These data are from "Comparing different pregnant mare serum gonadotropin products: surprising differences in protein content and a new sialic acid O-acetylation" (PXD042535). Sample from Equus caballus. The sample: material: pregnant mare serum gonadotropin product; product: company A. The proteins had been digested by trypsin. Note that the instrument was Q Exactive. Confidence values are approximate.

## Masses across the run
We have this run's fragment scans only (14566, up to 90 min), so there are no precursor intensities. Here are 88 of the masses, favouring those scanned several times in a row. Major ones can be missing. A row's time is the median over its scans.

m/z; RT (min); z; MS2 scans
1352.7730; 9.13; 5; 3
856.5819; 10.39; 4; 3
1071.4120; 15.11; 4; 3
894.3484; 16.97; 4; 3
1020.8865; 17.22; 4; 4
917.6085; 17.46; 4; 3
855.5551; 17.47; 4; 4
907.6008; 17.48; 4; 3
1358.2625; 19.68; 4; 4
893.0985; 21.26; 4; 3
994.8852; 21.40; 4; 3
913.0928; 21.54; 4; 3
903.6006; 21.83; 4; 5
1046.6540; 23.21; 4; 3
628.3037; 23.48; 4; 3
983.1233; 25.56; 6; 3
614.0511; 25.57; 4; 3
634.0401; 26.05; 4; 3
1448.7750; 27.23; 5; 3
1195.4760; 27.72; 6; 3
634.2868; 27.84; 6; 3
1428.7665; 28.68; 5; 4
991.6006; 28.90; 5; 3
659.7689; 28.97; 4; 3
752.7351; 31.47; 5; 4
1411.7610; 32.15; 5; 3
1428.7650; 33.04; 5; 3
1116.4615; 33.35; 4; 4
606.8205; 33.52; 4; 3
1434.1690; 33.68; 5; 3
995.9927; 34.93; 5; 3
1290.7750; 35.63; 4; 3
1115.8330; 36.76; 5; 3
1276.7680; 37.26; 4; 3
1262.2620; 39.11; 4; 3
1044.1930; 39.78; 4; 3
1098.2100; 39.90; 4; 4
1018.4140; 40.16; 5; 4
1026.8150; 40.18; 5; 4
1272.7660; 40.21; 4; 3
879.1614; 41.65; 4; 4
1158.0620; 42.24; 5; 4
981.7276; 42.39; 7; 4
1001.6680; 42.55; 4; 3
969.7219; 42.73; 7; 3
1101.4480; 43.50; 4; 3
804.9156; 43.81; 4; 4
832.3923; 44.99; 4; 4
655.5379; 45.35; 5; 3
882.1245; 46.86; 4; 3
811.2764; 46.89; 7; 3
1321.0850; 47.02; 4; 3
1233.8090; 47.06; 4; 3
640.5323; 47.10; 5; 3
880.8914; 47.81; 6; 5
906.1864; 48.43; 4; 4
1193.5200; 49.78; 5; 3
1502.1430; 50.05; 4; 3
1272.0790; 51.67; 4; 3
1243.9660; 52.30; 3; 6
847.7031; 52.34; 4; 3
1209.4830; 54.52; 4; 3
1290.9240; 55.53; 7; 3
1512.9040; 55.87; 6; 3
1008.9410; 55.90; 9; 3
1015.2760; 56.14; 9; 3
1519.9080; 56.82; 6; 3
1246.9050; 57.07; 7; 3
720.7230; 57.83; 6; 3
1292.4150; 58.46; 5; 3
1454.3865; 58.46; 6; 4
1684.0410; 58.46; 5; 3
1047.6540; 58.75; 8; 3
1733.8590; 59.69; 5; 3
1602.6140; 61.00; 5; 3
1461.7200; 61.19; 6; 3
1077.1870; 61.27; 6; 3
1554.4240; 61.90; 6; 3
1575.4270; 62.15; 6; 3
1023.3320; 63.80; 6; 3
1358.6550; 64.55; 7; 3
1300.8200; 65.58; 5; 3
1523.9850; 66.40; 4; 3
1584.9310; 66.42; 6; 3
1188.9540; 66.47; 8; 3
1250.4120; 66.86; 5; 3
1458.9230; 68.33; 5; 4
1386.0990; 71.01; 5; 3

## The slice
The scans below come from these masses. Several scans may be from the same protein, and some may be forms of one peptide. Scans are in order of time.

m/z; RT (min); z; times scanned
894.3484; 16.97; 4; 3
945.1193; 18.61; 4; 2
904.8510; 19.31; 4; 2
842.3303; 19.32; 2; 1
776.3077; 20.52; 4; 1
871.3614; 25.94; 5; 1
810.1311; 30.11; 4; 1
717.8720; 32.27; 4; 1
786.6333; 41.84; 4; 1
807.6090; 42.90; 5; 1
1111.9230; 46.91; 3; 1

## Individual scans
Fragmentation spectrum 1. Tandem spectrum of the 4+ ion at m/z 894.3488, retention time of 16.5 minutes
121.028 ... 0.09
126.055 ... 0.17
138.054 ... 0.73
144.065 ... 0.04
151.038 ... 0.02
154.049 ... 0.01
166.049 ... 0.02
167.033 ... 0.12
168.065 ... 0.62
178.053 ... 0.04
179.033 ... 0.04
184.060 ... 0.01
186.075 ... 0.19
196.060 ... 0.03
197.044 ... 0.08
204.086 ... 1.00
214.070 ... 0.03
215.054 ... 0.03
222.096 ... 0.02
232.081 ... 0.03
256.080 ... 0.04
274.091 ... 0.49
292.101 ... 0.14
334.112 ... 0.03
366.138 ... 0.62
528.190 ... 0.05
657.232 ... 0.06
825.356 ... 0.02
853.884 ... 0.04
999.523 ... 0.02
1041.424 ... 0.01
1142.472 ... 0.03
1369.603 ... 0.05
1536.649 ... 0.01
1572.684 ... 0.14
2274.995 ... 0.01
Hits:
#1 N(HexNAc4Hex5NeuAc2)ITSESTC(cam)C(cam)VAK (highly likely)
Peaks accounted for:
- oxonium HexNAc fragment, 138.054
- oxonium HexNAc fragment, 144.065
- oxonium HexNAc-2H2O, 168.065
- oxonium HexNAc-H2O, 186.075
- oxonium HexNAc, 204.086
- oxonium NeuAc-H2O, 274.091
- oxonium NeuAc, 292.101
- oxonium HexHexNAc, 366.138
- oxonium Hex2HexNAc, 528.190
- oxonium HexHexNAcNeuAc, 657.232
- y7, 825.356
- y9, 1041.424
- y10, 1142.472
- Y0, 1369.603
- Y1, 1572.684

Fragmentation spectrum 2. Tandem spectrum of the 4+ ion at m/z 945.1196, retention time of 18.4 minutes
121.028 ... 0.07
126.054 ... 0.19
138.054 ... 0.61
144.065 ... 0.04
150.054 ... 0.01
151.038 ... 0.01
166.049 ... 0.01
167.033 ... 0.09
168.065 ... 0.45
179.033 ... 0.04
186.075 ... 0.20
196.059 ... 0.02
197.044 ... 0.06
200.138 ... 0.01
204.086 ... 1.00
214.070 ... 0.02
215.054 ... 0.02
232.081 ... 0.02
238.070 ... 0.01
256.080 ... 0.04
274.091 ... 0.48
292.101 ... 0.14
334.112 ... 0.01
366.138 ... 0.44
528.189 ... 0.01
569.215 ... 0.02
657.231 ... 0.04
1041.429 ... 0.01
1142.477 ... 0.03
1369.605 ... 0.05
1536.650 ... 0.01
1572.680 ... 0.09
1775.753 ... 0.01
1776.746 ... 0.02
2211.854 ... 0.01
Hits: no confident match

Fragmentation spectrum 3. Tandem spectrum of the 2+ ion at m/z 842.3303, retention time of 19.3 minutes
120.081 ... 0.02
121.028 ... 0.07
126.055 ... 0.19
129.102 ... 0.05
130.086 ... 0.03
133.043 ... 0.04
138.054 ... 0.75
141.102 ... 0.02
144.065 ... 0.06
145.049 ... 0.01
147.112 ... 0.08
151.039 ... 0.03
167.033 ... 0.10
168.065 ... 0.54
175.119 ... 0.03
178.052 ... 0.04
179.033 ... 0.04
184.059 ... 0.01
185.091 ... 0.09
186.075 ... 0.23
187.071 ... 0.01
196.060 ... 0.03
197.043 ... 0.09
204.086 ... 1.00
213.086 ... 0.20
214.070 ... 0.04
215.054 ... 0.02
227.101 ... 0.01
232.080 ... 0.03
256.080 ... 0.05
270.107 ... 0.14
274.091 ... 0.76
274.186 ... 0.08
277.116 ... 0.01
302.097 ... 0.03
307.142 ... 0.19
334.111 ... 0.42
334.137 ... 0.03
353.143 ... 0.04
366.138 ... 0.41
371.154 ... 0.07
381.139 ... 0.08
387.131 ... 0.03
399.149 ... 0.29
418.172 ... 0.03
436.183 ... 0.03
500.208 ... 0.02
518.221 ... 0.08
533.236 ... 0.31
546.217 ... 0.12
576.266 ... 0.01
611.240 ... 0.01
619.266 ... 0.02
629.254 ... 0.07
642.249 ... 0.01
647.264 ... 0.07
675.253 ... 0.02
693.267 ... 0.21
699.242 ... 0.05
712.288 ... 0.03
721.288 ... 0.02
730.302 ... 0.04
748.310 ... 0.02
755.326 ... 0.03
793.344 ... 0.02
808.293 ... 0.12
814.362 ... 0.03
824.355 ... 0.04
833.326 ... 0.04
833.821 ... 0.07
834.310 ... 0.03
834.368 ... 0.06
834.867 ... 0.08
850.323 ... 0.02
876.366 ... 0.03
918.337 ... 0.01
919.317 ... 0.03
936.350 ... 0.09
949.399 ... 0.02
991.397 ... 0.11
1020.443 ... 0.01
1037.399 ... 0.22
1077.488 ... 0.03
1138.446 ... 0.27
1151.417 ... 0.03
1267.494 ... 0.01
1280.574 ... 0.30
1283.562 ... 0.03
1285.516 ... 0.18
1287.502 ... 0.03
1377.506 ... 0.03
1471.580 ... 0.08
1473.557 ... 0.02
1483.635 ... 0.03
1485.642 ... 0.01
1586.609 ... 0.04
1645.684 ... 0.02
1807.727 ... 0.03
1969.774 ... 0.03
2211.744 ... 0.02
Hits:
#1 PDGEFTTQDC(cam)PEC(cam)K (almost certain)
Peaks accounted for:
- immonium F, 120.081
- y1-H2O, 129.102
- y1-NH3, 130.086
- immonium C(cam), 133.043
- y1, 147.112
- a2, 185.091
- b2, 213.086
- b3, 270.107
- internal DGE, 302.097
- y2, 307.142
- internal GEF, 334.137
- a4, 371.154
- b4-H2O, 381.139
- internal C(cam)PE, 387.131
- b4, 399.149
- y3-H2O, 418.172
- y3, 436.183
- a5, 518.221
- y4, 533.236
- b5, 546.217
- a6, 619.266
- b6-H2O, 629.254
- b6, 647.264
- y5-H2O, 675.253
- y5, 693.267
- b7-H2O, 730.302
- b7, 748.310
- y6, 808.293
- prec-H2O++, 833.326
- prec-NH3++, 833.821
- b8, 876.366
- y7-H2O, 918.337
- y7-NH3, 919.317
- y7, 936.350
- b9, 991.397
- y8, 1037.399
- y9, 1138.446
- b10, 1151.417
- y10-H2O, 1267.494
- y10, 1285.516
- y12, 1471.580
- y13, 1586.609

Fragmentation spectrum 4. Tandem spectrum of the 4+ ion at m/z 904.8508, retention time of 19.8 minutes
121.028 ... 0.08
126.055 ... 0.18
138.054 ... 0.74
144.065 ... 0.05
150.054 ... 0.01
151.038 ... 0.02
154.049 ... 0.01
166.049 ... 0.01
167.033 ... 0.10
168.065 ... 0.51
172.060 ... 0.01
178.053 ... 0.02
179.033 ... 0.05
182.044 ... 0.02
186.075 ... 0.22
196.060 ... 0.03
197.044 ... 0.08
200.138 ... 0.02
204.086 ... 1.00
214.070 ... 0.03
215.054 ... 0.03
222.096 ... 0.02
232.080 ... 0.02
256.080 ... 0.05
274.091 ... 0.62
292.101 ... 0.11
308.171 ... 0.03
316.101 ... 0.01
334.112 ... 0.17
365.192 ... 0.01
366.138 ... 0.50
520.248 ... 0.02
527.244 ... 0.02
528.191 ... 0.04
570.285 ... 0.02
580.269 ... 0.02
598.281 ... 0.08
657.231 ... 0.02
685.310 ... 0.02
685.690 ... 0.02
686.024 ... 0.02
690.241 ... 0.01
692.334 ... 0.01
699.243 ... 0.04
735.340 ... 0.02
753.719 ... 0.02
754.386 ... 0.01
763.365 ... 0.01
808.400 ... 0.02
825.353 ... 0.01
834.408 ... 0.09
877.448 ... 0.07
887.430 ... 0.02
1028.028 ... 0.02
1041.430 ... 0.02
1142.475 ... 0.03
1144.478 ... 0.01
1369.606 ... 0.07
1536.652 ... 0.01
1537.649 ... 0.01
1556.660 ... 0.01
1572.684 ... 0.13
Hits:
#1 NITSESTC(cam)C(cam)VAK with an N-glycan of about 2246 Da, composition not settled, taking the precursor as the M+1 isotope peak (highly likely)
Peaks accounted for:
- oxonium HexNAc fragment, 138.054
- oxonium HexNAc fragment, 144.065
- oxonium HexNAc-2H2O, 168.065
- oxonium HexNAc-H2O, 186.075
- a2, 200.138
- oxonium HexNAc, 204.086
- oxonium NeuAc-H2O, 274.091
- oxonium NeuAc, 292.101
- oxonium HexHexNAc, 366.138
- b5-H2O, 527.244
- oxonium Hex2HexNAc, 528.191
- oxonium HexHexNAcNeuAc, 657.231
- Y0++, 685.310
- y7, 825.353
- y9, 1041.430
- y10, 1142.475
- Y0, 1369.606
- Y1, 1572.684

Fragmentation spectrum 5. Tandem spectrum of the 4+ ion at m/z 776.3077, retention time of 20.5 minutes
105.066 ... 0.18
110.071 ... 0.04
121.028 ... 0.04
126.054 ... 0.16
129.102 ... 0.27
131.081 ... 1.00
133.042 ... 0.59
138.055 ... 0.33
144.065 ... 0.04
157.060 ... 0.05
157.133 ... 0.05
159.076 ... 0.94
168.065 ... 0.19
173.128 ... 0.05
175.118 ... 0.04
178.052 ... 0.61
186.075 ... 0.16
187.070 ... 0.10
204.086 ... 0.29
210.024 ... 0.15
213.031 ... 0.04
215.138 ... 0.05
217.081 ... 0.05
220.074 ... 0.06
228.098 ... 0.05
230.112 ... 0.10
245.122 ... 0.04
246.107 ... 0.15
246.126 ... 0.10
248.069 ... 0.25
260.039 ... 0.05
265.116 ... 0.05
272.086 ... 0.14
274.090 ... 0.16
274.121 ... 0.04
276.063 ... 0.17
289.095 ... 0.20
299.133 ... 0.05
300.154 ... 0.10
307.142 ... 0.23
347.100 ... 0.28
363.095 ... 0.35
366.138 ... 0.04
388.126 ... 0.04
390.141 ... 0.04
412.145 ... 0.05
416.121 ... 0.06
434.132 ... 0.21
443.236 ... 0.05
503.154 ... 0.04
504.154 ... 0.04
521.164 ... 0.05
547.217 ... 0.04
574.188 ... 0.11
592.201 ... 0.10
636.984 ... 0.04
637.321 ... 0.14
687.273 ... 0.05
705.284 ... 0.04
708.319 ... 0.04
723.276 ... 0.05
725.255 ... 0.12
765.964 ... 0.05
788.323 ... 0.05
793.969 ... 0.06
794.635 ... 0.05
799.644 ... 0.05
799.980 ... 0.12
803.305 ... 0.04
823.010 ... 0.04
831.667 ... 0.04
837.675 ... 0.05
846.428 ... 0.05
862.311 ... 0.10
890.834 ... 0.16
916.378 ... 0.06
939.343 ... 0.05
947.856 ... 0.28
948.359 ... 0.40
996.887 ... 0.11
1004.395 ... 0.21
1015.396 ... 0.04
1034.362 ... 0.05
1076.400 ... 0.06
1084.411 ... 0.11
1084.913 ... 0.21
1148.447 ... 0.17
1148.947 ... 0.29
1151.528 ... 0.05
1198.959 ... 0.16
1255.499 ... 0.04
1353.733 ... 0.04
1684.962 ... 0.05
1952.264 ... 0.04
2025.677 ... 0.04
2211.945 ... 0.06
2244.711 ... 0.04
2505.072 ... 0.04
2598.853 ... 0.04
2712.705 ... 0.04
Hits:
#1 SASC(cam)DALTGAC(cam)LNC(cam)QENSKGDHC(cam)EEC(cam)K at M+1 (almost certain)
Peaks accounted for:
- immonium H, 110.071
- y1-H2O, 129.102
- a2, 131.081
- immonium C(cam), 133.042
- b2, 159.076
- b3-H2O, 228.098
- internal TGA, 230.112
- b3, 246.107
- internal GAC(cam), 289.095
- internal DAL, 300.154
- y2, 307.142
- internal C(cam)DA, 347.100
- internal SC(cam)D, 363.095
- b4-H2O, 388.126
- internal TGAC(cam), 390.141
- internal ASC(cam)D, 434.132
- b5-H2O, 503.154
- b5-H2O isotope, 504.154
- b5, 521.164
- y4-H2O, 547.217
- b6-H2O, 574.188
- b6, 592.201
- b7-H2O, 687.273
- b7, 705.284
- y17+++, 723.276
- y5, 725.255
- y19+++, 765.964
- b8-H2O, 788.323
- y20+++, 799.644
- y20+++ isotope, 799.980
- y6, 862.311
- y14++, 890.834
- b10-H2O, 916.378
- y15-NH3++, 939.343
- y15++, 947.856
- y15++ isotope, 948.359
- y16++, 1004.395
- y8, 1034.362
- b11-H2O, 1076.400
- y17++, 1084.411
- y17++ isotope, 1084.913
- y19++, 1148.447
- y19++ isotope, 1148.947
- y20++, 1198.959
- y21++, 1255.499

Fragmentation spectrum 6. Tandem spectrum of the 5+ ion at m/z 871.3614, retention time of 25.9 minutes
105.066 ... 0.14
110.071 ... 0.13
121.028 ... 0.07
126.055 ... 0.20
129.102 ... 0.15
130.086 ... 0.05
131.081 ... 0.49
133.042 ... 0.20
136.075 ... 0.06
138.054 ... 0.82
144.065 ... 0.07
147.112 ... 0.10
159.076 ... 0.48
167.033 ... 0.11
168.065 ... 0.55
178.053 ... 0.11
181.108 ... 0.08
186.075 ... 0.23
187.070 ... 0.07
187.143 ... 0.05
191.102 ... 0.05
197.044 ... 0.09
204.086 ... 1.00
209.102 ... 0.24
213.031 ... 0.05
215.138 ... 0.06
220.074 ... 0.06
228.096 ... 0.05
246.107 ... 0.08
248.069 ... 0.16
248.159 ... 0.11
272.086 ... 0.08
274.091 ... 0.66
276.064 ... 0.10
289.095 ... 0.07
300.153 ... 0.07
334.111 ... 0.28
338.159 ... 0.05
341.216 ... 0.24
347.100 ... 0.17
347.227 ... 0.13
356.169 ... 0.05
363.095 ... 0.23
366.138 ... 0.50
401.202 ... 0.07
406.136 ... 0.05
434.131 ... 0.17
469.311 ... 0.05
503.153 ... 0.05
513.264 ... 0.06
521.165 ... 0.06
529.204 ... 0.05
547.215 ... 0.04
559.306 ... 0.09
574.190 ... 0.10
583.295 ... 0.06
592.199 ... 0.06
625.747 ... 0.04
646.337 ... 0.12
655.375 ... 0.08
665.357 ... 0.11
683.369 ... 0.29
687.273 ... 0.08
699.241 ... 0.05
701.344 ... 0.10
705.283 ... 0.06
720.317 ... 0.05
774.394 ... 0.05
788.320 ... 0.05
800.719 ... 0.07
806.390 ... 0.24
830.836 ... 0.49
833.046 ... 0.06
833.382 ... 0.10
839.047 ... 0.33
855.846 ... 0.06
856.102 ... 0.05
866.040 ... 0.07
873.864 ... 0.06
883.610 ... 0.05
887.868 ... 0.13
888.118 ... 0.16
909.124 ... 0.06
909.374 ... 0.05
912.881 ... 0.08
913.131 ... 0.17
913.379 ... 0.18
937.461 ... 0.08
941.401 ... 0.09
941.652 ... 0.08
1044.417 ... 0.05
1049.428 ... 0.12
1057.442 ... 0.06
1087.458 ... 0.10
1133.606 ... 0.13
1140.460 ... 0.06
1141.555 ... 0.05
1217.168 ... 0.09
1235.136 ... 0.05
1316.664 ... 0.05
Hits:
#1 SASC(cam)DALTGAC(cam)LNC(cam)QENSKGDHC(cam)EEC(cam)KEGFYQSPDVTK (highly likely)
Peaks accounted for:
- immonium H, 110.071
- y1-H2O, 129.102
- y1-NH3, 130.086
- a2, 131.081
- immonium C(cam), 133.042
- immonium Y, 136.075
- y1, 147.112
- b2, 159.076
- b3-H2O, 228.096
- b3, 246.107
- y2, 248.159
- y3, 347.227
- b4, 406.136
- b5-H2O, 503.153
- b5, 521.165
- y5, 559.306
- b6-H2O, 574.190
- b6, 592.199
- y6, 646.337
- b7-H2O, 687.273
- b7, 705.283
- y7, 774.394
- b8-H2O, 788.320
- y8, 937.461
- y26+++, 1049.428
- y17++, 1057.442
- y28+++, 1140.460
- y10, 1141.555

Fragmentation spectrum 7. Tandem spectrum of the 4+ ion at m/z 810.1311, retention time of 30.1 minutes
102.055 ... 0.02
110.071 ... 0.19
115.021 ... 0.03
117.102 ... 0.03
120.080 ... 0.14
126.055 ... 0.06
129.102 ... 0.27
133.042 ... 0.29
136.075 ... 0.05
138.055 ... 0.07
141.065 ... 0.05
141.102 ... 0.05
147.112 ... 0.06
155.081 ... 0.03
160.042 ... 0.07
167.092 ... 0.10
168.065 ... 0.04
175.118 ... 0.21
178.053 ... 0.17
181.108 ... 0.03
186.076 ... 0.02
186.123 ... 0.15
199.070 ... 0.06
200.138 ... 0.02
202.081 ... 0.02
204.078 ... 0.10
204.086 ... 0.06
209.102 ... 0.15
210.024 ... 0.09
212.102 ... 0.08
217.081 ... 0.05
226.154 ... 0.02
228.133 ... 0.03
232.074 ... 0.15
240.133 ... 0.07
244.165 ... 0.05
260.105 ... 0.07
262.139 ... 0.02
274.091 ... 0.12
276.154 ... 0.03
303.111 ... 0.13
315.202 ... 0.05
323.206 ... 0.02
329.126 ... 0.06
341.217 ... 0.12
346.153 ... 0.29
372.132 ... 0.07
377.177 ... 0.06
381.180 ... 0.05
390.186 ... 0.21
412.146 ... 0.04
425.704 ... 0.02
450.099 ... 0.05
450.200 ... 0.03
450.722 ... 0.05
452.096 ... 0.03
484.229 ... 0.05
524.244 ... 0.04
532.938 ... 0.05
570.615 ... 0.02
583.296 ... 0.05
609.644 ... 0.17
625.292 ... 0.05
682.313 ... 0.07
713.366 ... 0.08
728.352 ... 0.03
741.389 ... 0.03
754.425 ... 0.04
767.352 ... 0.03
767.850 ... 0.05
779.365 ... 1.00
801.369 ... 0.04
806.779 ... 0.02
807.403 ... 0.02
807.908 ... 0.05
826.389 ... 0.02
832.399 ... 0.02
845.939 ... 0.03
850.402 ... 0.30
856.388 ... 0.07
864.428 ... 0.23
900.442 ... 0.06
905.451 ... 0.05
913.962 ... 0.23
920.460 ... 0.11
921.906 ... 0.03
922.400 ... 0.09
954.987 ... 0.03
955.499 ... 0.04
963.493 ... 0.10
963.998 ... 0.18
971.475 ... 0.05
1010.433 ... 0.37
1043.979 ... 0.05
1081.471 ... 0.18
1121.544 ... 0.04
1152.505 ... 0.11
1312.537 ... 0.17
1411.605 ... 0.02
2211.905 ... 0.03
Hits:
#1 (cam)-KC(cam)PPGFGVAKPGTATSNVVC(cam)AAC(cam)APGTFSDR (about even)
#2 K(cam)C(cam)PPGFGVAKPGTATSNVVC(cam)AAC(cam)APGTFSDR (less likely)
Same sequence; the site is what is uncertain.
Peaks accounted for under the best match:
- immonium F, 120.080
- immonium C(cam), 133.042
- internal PG, 155.081
- y1, 175.118
- b1, 186.123
- internal AK, 200.138
- internal SN, 202.081
- internal C(cam)A-CO, 204.078
- internal KP, 226.154
- internal GVA, 228.133
- internal C(cam)A, 232.074
- internal VC(cam), 260.105
- internal C(cam)AA, 303.111
- b2-NH3, 329.126
- b2, 346.153
- y3, 377.177
- y7-H2O++, 381.180
- y7++, 390.186
- y8++, 425.704
- b8++, 450.722
- y4, 524.244
- b18+++, 609.644
- y5, 625.292
- y6, 682.313
- b14++, 713.366
- y7, 779.365
- b7, 801.369
- b16++, 807.403
- y8-H2O, 832.399
- y8, 850.402
- b17++, 864.428
- b8, 900.442
- b18++, 913.962
- b19-NH3++, 954.987
- b19++, 963.493
- b19++ isotope, 963.998
- b9, 971.475
- y9, 1010.433
- y10, 1081.471
- y11, 1152.505
- y12, 1312.537
- y13, 1411.605

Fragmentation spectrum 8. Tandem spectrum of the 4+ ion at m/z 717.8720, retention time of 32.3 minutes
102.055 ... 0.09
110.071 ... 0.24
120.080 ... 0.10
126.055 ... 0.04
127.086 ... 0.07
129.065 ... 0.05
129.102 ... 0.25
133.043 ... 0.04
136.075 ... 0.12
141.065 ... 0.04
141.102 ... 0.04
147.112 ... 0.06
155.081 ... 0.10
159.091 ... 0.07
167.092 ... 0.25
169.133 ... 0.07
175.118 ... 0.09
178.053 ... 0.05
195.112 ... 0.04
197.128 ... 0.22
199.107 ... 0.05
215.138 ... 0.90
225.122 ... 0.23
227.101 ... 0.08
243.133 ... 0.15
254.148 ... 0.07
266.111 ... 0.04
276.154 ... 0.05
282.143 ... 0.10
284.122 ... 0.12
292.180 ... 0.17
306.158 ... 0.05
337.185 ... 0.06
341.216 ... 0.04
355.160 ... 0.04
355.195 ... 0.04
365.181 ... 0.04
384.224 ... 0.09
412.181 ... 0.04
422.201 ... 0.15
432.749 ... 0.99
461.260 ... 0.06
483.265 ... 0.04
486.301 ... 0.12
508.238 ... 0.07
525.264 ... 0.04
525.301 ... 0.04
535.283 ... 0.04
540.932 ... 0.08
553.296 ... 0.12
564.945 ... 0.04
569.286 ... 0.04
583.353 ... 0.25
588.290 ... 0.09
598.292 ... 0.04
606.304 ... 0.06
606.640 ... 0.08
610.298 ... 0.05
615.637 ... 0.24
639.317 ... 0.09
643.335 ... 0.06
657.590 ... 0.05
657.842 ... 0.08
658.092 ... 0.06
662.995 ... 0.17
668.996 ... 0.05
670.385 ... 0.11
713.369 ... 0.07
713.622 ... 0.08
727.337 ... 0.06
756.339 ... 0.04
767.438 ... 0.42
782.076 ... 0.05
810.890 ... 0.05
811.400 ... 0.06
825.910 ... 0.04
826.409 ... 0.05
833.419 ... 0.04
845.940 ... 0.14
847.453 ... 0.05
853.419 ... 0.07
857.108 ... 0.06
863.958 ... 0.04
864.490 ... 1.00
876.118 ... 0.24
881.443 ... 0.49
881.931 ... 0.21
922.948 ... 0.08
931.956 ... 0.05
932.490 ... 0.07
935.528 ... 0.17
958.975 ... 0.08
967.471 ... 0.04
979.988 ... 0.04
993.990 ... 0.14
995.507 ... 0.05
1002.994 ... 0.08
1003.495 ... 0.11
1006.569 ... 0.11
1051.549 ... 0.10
Hits:
#1 ELGPEQLTHHLQEVGH(cam)AAPPSPPLTR (about even)
#2 ELGPEQLTHH(cam)LQEVGHAAPPSPPLTR (less likely)
#3 ELGPEQLTHHLQE(cam)VGHAAPPSPPLTR (less likely)
Same sequence; the site is what is uncertain.
Peaks accounted for under the best match:
- a1, 102.055
- immonium H, 110.071
- internal GP-CO, 127.086
- internal GP, 155.081
- y1, 175.118
- internal PP, 195.112
- internal PE-CO, 199.107
- a2, 215.138
- b2-H2O, 225.122
- internal PE, 227.101
- b2, 243.133
- internal GPE-H2O, 266.111
- b3-H2O, 282.143
- internal GPE, 284.122
- y5++, 292.180
- internal AAPP, 337.185
- internal PEQ, 355.160
- y7++, 384.224
- internal GPEQ, 412.181
- y8++, 432.749
- y4, 486.301
- b5-H2O, 508.238
- y5, 583.353
- b18+++, 668.996
- y6, 670.385
- prec-H2O++++, 713.369
- prec-H2O++++ isotope, 713.622
- y7, 767.438
- b15-H2O++, 825.910
- b15-NH3++, 826.409
- y23+++, 857.108
- y16++, 863.958
- y8, 864.490
- y24+++, 876.118
- b16-H2O++, 922.948
- b16++, 931.956
- y17++, 932.490
- y9, 935.528
- b17++, 967.471
- b18-H2O++, 993.990
- b18++, 1002.994
- b18++ isotope, 1003.495
- y10, 1006.569
- y19++, 1051.549

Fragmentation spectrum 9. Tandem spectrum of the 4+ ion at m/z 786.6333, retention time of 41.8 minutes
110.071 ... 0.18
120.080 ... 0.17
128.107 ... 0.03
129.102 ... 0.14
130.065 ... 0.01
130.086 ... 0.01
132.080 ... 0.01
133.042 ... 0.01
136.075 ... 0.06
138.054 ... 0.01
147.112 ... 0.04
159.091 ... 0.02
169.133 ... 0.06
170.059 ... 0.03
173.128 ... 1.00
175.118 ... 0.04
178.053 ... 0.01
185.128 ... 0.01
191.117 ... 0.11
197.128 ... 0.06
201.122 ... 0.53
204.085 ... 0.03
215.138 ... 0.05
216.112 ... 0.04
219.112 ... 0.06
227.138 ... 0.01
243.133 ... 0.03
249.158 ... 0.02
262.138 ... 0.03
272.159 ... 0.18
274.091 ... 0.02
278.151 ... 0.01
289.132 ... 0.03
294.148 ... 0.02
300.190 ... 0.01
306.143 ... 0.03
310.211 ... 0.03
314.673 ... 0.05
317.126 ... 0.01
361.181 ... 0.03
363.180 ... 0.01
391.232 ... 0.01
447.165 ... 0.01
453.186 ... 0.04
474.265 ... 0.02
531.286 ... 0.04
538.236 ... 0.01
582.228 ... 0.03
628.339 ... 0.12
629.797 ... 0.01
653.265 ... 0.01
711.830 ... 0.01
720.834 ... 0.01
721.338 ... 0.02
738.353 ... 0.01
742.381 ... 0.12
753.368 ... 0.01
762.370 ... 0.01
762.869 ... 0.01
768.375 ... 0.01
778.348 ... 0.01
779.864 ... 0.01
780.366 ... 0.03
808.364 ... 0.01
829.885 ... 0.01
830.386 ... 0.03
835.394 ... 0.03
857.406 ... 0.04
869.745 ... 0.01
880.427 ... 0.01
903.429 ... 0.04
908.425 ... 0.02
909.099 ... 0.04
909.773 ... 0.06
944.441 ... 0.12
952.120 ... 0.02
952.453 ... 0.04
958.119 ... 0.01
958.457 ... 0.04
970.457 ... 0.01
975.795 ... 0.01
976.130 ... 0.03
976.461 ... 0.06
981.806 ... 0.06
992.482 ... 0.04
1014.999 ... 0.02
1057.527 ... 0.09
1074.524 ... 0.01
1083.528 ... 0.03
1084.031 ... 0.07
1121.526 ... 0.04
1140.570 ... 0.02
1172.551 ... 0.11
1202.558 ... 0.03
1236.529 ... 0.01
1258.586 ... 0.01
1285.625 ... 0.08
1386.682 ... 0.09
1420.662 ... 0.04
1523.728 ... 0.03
Hits:
#1 SLAFSC(cam)AQLHSFSALHTLDLSDNPGLGER (almost certain)
Peaks accounted for:
- immonium H, 110.071
- immonium F, 120.080
- immonium C(cam), 133.042
- a2, 173.128
- y1, 175.118
- internal LA, 185.128
- internal AF-CO, 191.117
- internal TL-H2O, 197.128
- b2, 201.122
- internal TL, 215.138
- internal AF, 219.112
- b3, 272.159
- internal AFS, 306.143
- y6++, 314.673
- y3, 361.181
- y7-NH3++, 363.180
- internal SC(cam)AQ, 447.165
- y4, 474.265
- y5, 531.286
- y6, 628.339
- y7, 742.381
- y14-H2O++, 753.368
- y14++, 762.370
- y14++ isotope, 762.869
- y8, 857.406
- y25+++, 909.099
- y9, 944.441
- y26+++, 958.119
- y26+++ isotope, 958.457
- y27+++, 981.806
- y19++, 1014.999
- y10, 1057.527
- y20-H2O++, 1074.524
- y20++, 1083.528
- y20++ isotope, 1084.031
- y11, 1172.551
- b11, 1202.558
- b23++, 1258.586
- y12, 1285.625
- y13, 1386.682
- y14, 1523.728

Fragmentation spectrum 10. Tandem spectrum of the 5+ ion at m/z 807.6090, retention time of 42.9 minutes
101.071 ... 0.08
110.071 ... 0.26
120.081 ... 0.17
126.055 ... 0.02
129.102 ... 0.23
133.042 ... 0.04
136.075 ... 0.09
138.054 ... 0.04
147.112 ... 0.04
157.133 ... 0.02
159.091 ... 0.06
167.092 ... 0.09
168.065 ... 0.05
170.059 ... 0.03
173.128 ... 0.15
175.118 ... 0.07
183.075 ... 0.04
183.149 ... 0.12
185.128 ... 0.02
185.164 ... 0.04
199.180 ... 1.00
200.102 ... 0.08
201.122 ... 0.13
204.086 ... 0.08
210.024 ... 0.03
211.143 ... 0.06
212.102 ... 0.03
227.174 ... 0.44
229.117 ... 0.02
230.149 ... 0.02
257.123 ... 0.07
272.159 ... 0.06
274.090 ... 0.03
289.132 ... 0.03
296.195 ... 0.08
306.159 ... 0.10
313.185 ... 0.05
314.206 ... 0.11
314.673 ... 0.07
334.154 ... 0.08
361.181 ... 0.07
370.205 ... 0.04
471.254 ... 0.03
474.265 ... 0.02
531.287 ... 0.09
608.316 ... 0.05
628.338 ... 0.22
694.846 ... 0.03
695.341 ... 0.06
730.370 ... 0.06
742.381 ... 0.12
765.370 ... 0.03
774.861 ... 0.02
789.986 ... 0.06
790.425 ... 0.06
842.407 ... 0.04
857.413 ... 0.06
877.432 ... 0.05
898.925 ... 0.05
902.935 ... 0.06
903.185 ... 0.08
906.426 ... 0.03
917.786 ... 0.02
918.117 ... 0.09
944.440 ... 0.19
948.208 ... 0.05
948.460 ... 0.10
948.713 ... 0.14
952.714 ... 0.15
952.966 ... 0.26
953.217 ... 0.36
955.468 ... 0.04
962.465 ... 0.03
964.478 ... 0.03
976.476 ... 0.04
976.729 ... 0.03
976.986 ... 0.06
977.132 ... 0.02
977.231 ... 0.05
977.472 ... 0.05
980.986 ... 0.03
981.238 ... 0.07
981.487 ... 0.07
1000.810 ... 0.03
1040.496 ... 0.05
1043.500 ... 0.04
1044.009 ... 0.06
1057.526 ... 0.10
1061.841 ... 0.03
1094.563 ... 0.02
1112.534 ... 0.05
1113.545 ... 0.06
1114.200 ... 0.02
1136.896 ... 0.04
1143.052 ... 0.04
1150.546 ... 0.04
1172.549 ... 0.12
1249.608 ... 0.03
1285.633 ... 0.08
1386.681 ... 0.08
Hits:
#1 ILSIAQAHSLAFSC(cam)AQLHSFSALH(cam)TLDLSDNPGLGER (less likely)
#2 ILSIAQAH(cam)SLAFSC(cam)AQLHSFSALHTLDLSDNPGLGER (less likely)
#3 ILSIAQAHSLAFSC(cam)AQLH(cam)SFSALHTLDLSDNPGLGER (less likely)
Same sequence; the site is what is uncertain.
Peaks accounted for under the best match:
- immonium Q, 101.071
- immonium H, 110.071
- immonium F, 120.081
- immonium C(cam), 133.042
- internal IA-CO, 157.133
- internal LS-CO, 173.128
- y1, 175.118
- internal IA, 185.128
- a2, 199.180
- internal AQ, 200.102
- internal LS, 201.122
- internal NP, 212.102
- b2, 227.174
- internal LD, 229.117
- internal SIA, 272.159
- b3-H2O, 296.195
- y6-NH3++, 306.159
- internal IAQ, 313.185
- b3, 314.206
- y6++, 314.673
- y3, 361.181
- y4, 474.265
- y5, 531.287
- y6, 628.338
- y7, 742.381
- y8, 857.413
- y9, 944.440
- y26+++, 977.132
- y26+++ isotope, 977.472
- y27+++, 1000.810
- y10-NH3, 1040.496
- y19++, 1043.500
- y19++ isotope, 1044.009
- y10, 1057.526
- y11, 1172.549
- y12, 1285.633
- y13, 1386.681

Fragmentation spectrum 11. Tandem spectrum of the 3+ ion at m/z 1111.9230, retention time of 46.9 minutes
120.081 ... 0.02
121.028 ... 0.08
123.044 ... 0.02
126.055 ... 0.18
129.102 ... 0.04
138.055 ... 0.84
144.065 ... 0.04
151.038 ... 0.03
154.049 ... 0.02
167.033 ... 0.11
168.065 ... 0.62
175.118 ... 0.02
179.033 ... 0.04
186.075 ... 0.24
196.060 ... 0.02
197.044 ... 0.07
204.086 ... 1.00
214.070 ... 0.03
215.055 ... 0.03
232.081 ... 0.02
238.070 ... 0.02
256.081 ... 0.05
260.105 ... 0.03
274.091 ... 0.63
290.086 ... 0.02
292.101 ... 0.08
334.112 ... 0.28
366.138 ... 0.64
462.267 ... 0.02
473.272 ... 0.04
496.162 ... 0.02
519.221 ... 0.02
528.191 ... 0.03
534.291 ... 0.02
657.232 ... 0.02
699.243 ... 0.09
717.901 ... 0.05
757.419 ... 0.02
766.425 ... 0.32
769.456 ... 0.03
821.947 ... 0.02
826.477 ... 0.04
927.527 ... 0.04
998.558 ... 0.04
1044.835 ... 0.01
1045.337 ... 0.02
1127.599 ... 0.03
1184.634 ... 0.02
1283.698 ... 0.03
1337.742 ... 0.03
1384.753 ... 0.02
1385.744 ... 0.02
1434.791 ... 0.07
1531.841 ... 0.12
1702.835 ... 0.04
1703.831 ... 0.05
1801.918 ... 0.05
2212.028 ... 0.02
Hits:
#1 LKELTLEDLEVTGTMQPPPLEATGPPLSSLR at M+1 (highly likely)
Peaks accounted for:
- y1, 175.118
- y4, 462.267
- y14++, 717.901
- y15-H2O++, 757.419
- y15++, 766.425
- y7, 769.456
- y16-NH3++, 821.947
- y8, 826.477
- y9, 927.527
- y10, 998.558
- y11, 1127.599
- b10, 1184.634
- b11, 1283.698
- y13, 1337.742
- b12, 1384.753
- y14, 1434.791
- y15, 1531.841
- b16, 1801.918

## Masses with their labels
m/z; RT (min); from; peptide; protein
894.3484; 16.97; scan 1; N(HexNAc4Hex5NeuAc2)ITSESTC(cam)C(cam)VAK; CGA
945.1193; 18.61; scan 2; unknown; -
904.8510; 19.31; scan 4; NITSESTC(cam)C(cam)VAK, glycosylated (about 2246 Da of glycan, composition uncertain), taking the precursor as the M+1 isotope peak; CGA
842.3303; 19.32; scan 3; PDGEFTTQDC(cam)PEC(cam)K; CGA
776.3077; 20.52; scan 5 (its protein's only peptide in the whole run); SASC(cam)DALTGAC(cam)LNC(cam)QENSKGDHC(cam)EEC(cam)K at M+1; MEGF9 (rests on one peptide)
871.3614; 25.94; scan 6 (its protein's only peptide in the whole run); SASC(cam)DALTGAC(cam)LNC(cam)QENSKGDHC(cam)EEC(cam)KEGFYQSPDVTK; MEGF9 (rests on one peptide)
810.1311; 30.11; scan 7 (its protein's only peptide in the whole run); (cam)-KC(cam)PPGFGVAKPGTATSNVVC(cam)AAC(cam)APGTFSDR (site uncertain); TNFRSF1B (rests on one peptide)
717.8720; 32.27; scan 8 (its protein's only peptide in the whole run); ELGPEQLTHHLQEVGH(cam)AAPPSPPLTR (uncertain); ECM1, if the peptide is right (rests on one peptide)
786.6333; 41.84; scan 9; SLAFSC(cam)AQLHSFSALHTLDLSDNPGLGER; CD14
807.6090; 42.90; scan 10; ILSIAQAHSLAFSC(cam)AQLHSFSALH(cam)TLDLSDNPGLGER (only a guess); CD14, if the peptide is right
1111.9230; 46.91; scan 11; LKELTLEDLEVTGTMQPPPLEATGPPLSSLR at M+1; CD14

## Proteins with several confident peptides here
- Scans 1, 3 and 4: 2 peptides of Glycoprotein hormones alpha chain (CGA, P01220). These scans cover residues 26-39 and 80-91 of its 120 residues.
- Scans 5 and 6: 2 peptides of Multiple epidermal growth factor-like domains protein 9 (MEGF9, F7CNQ3). These scans cover residues 304-341 of its 599 residues.
- Scans 9 and 11: 2 peptides of Monocyte differentiation antigen CD14 (CD14, Q9TTT3). These scans cover residues 115-145 and 179-207 of its 369 residues. Scan 10 may belong here too.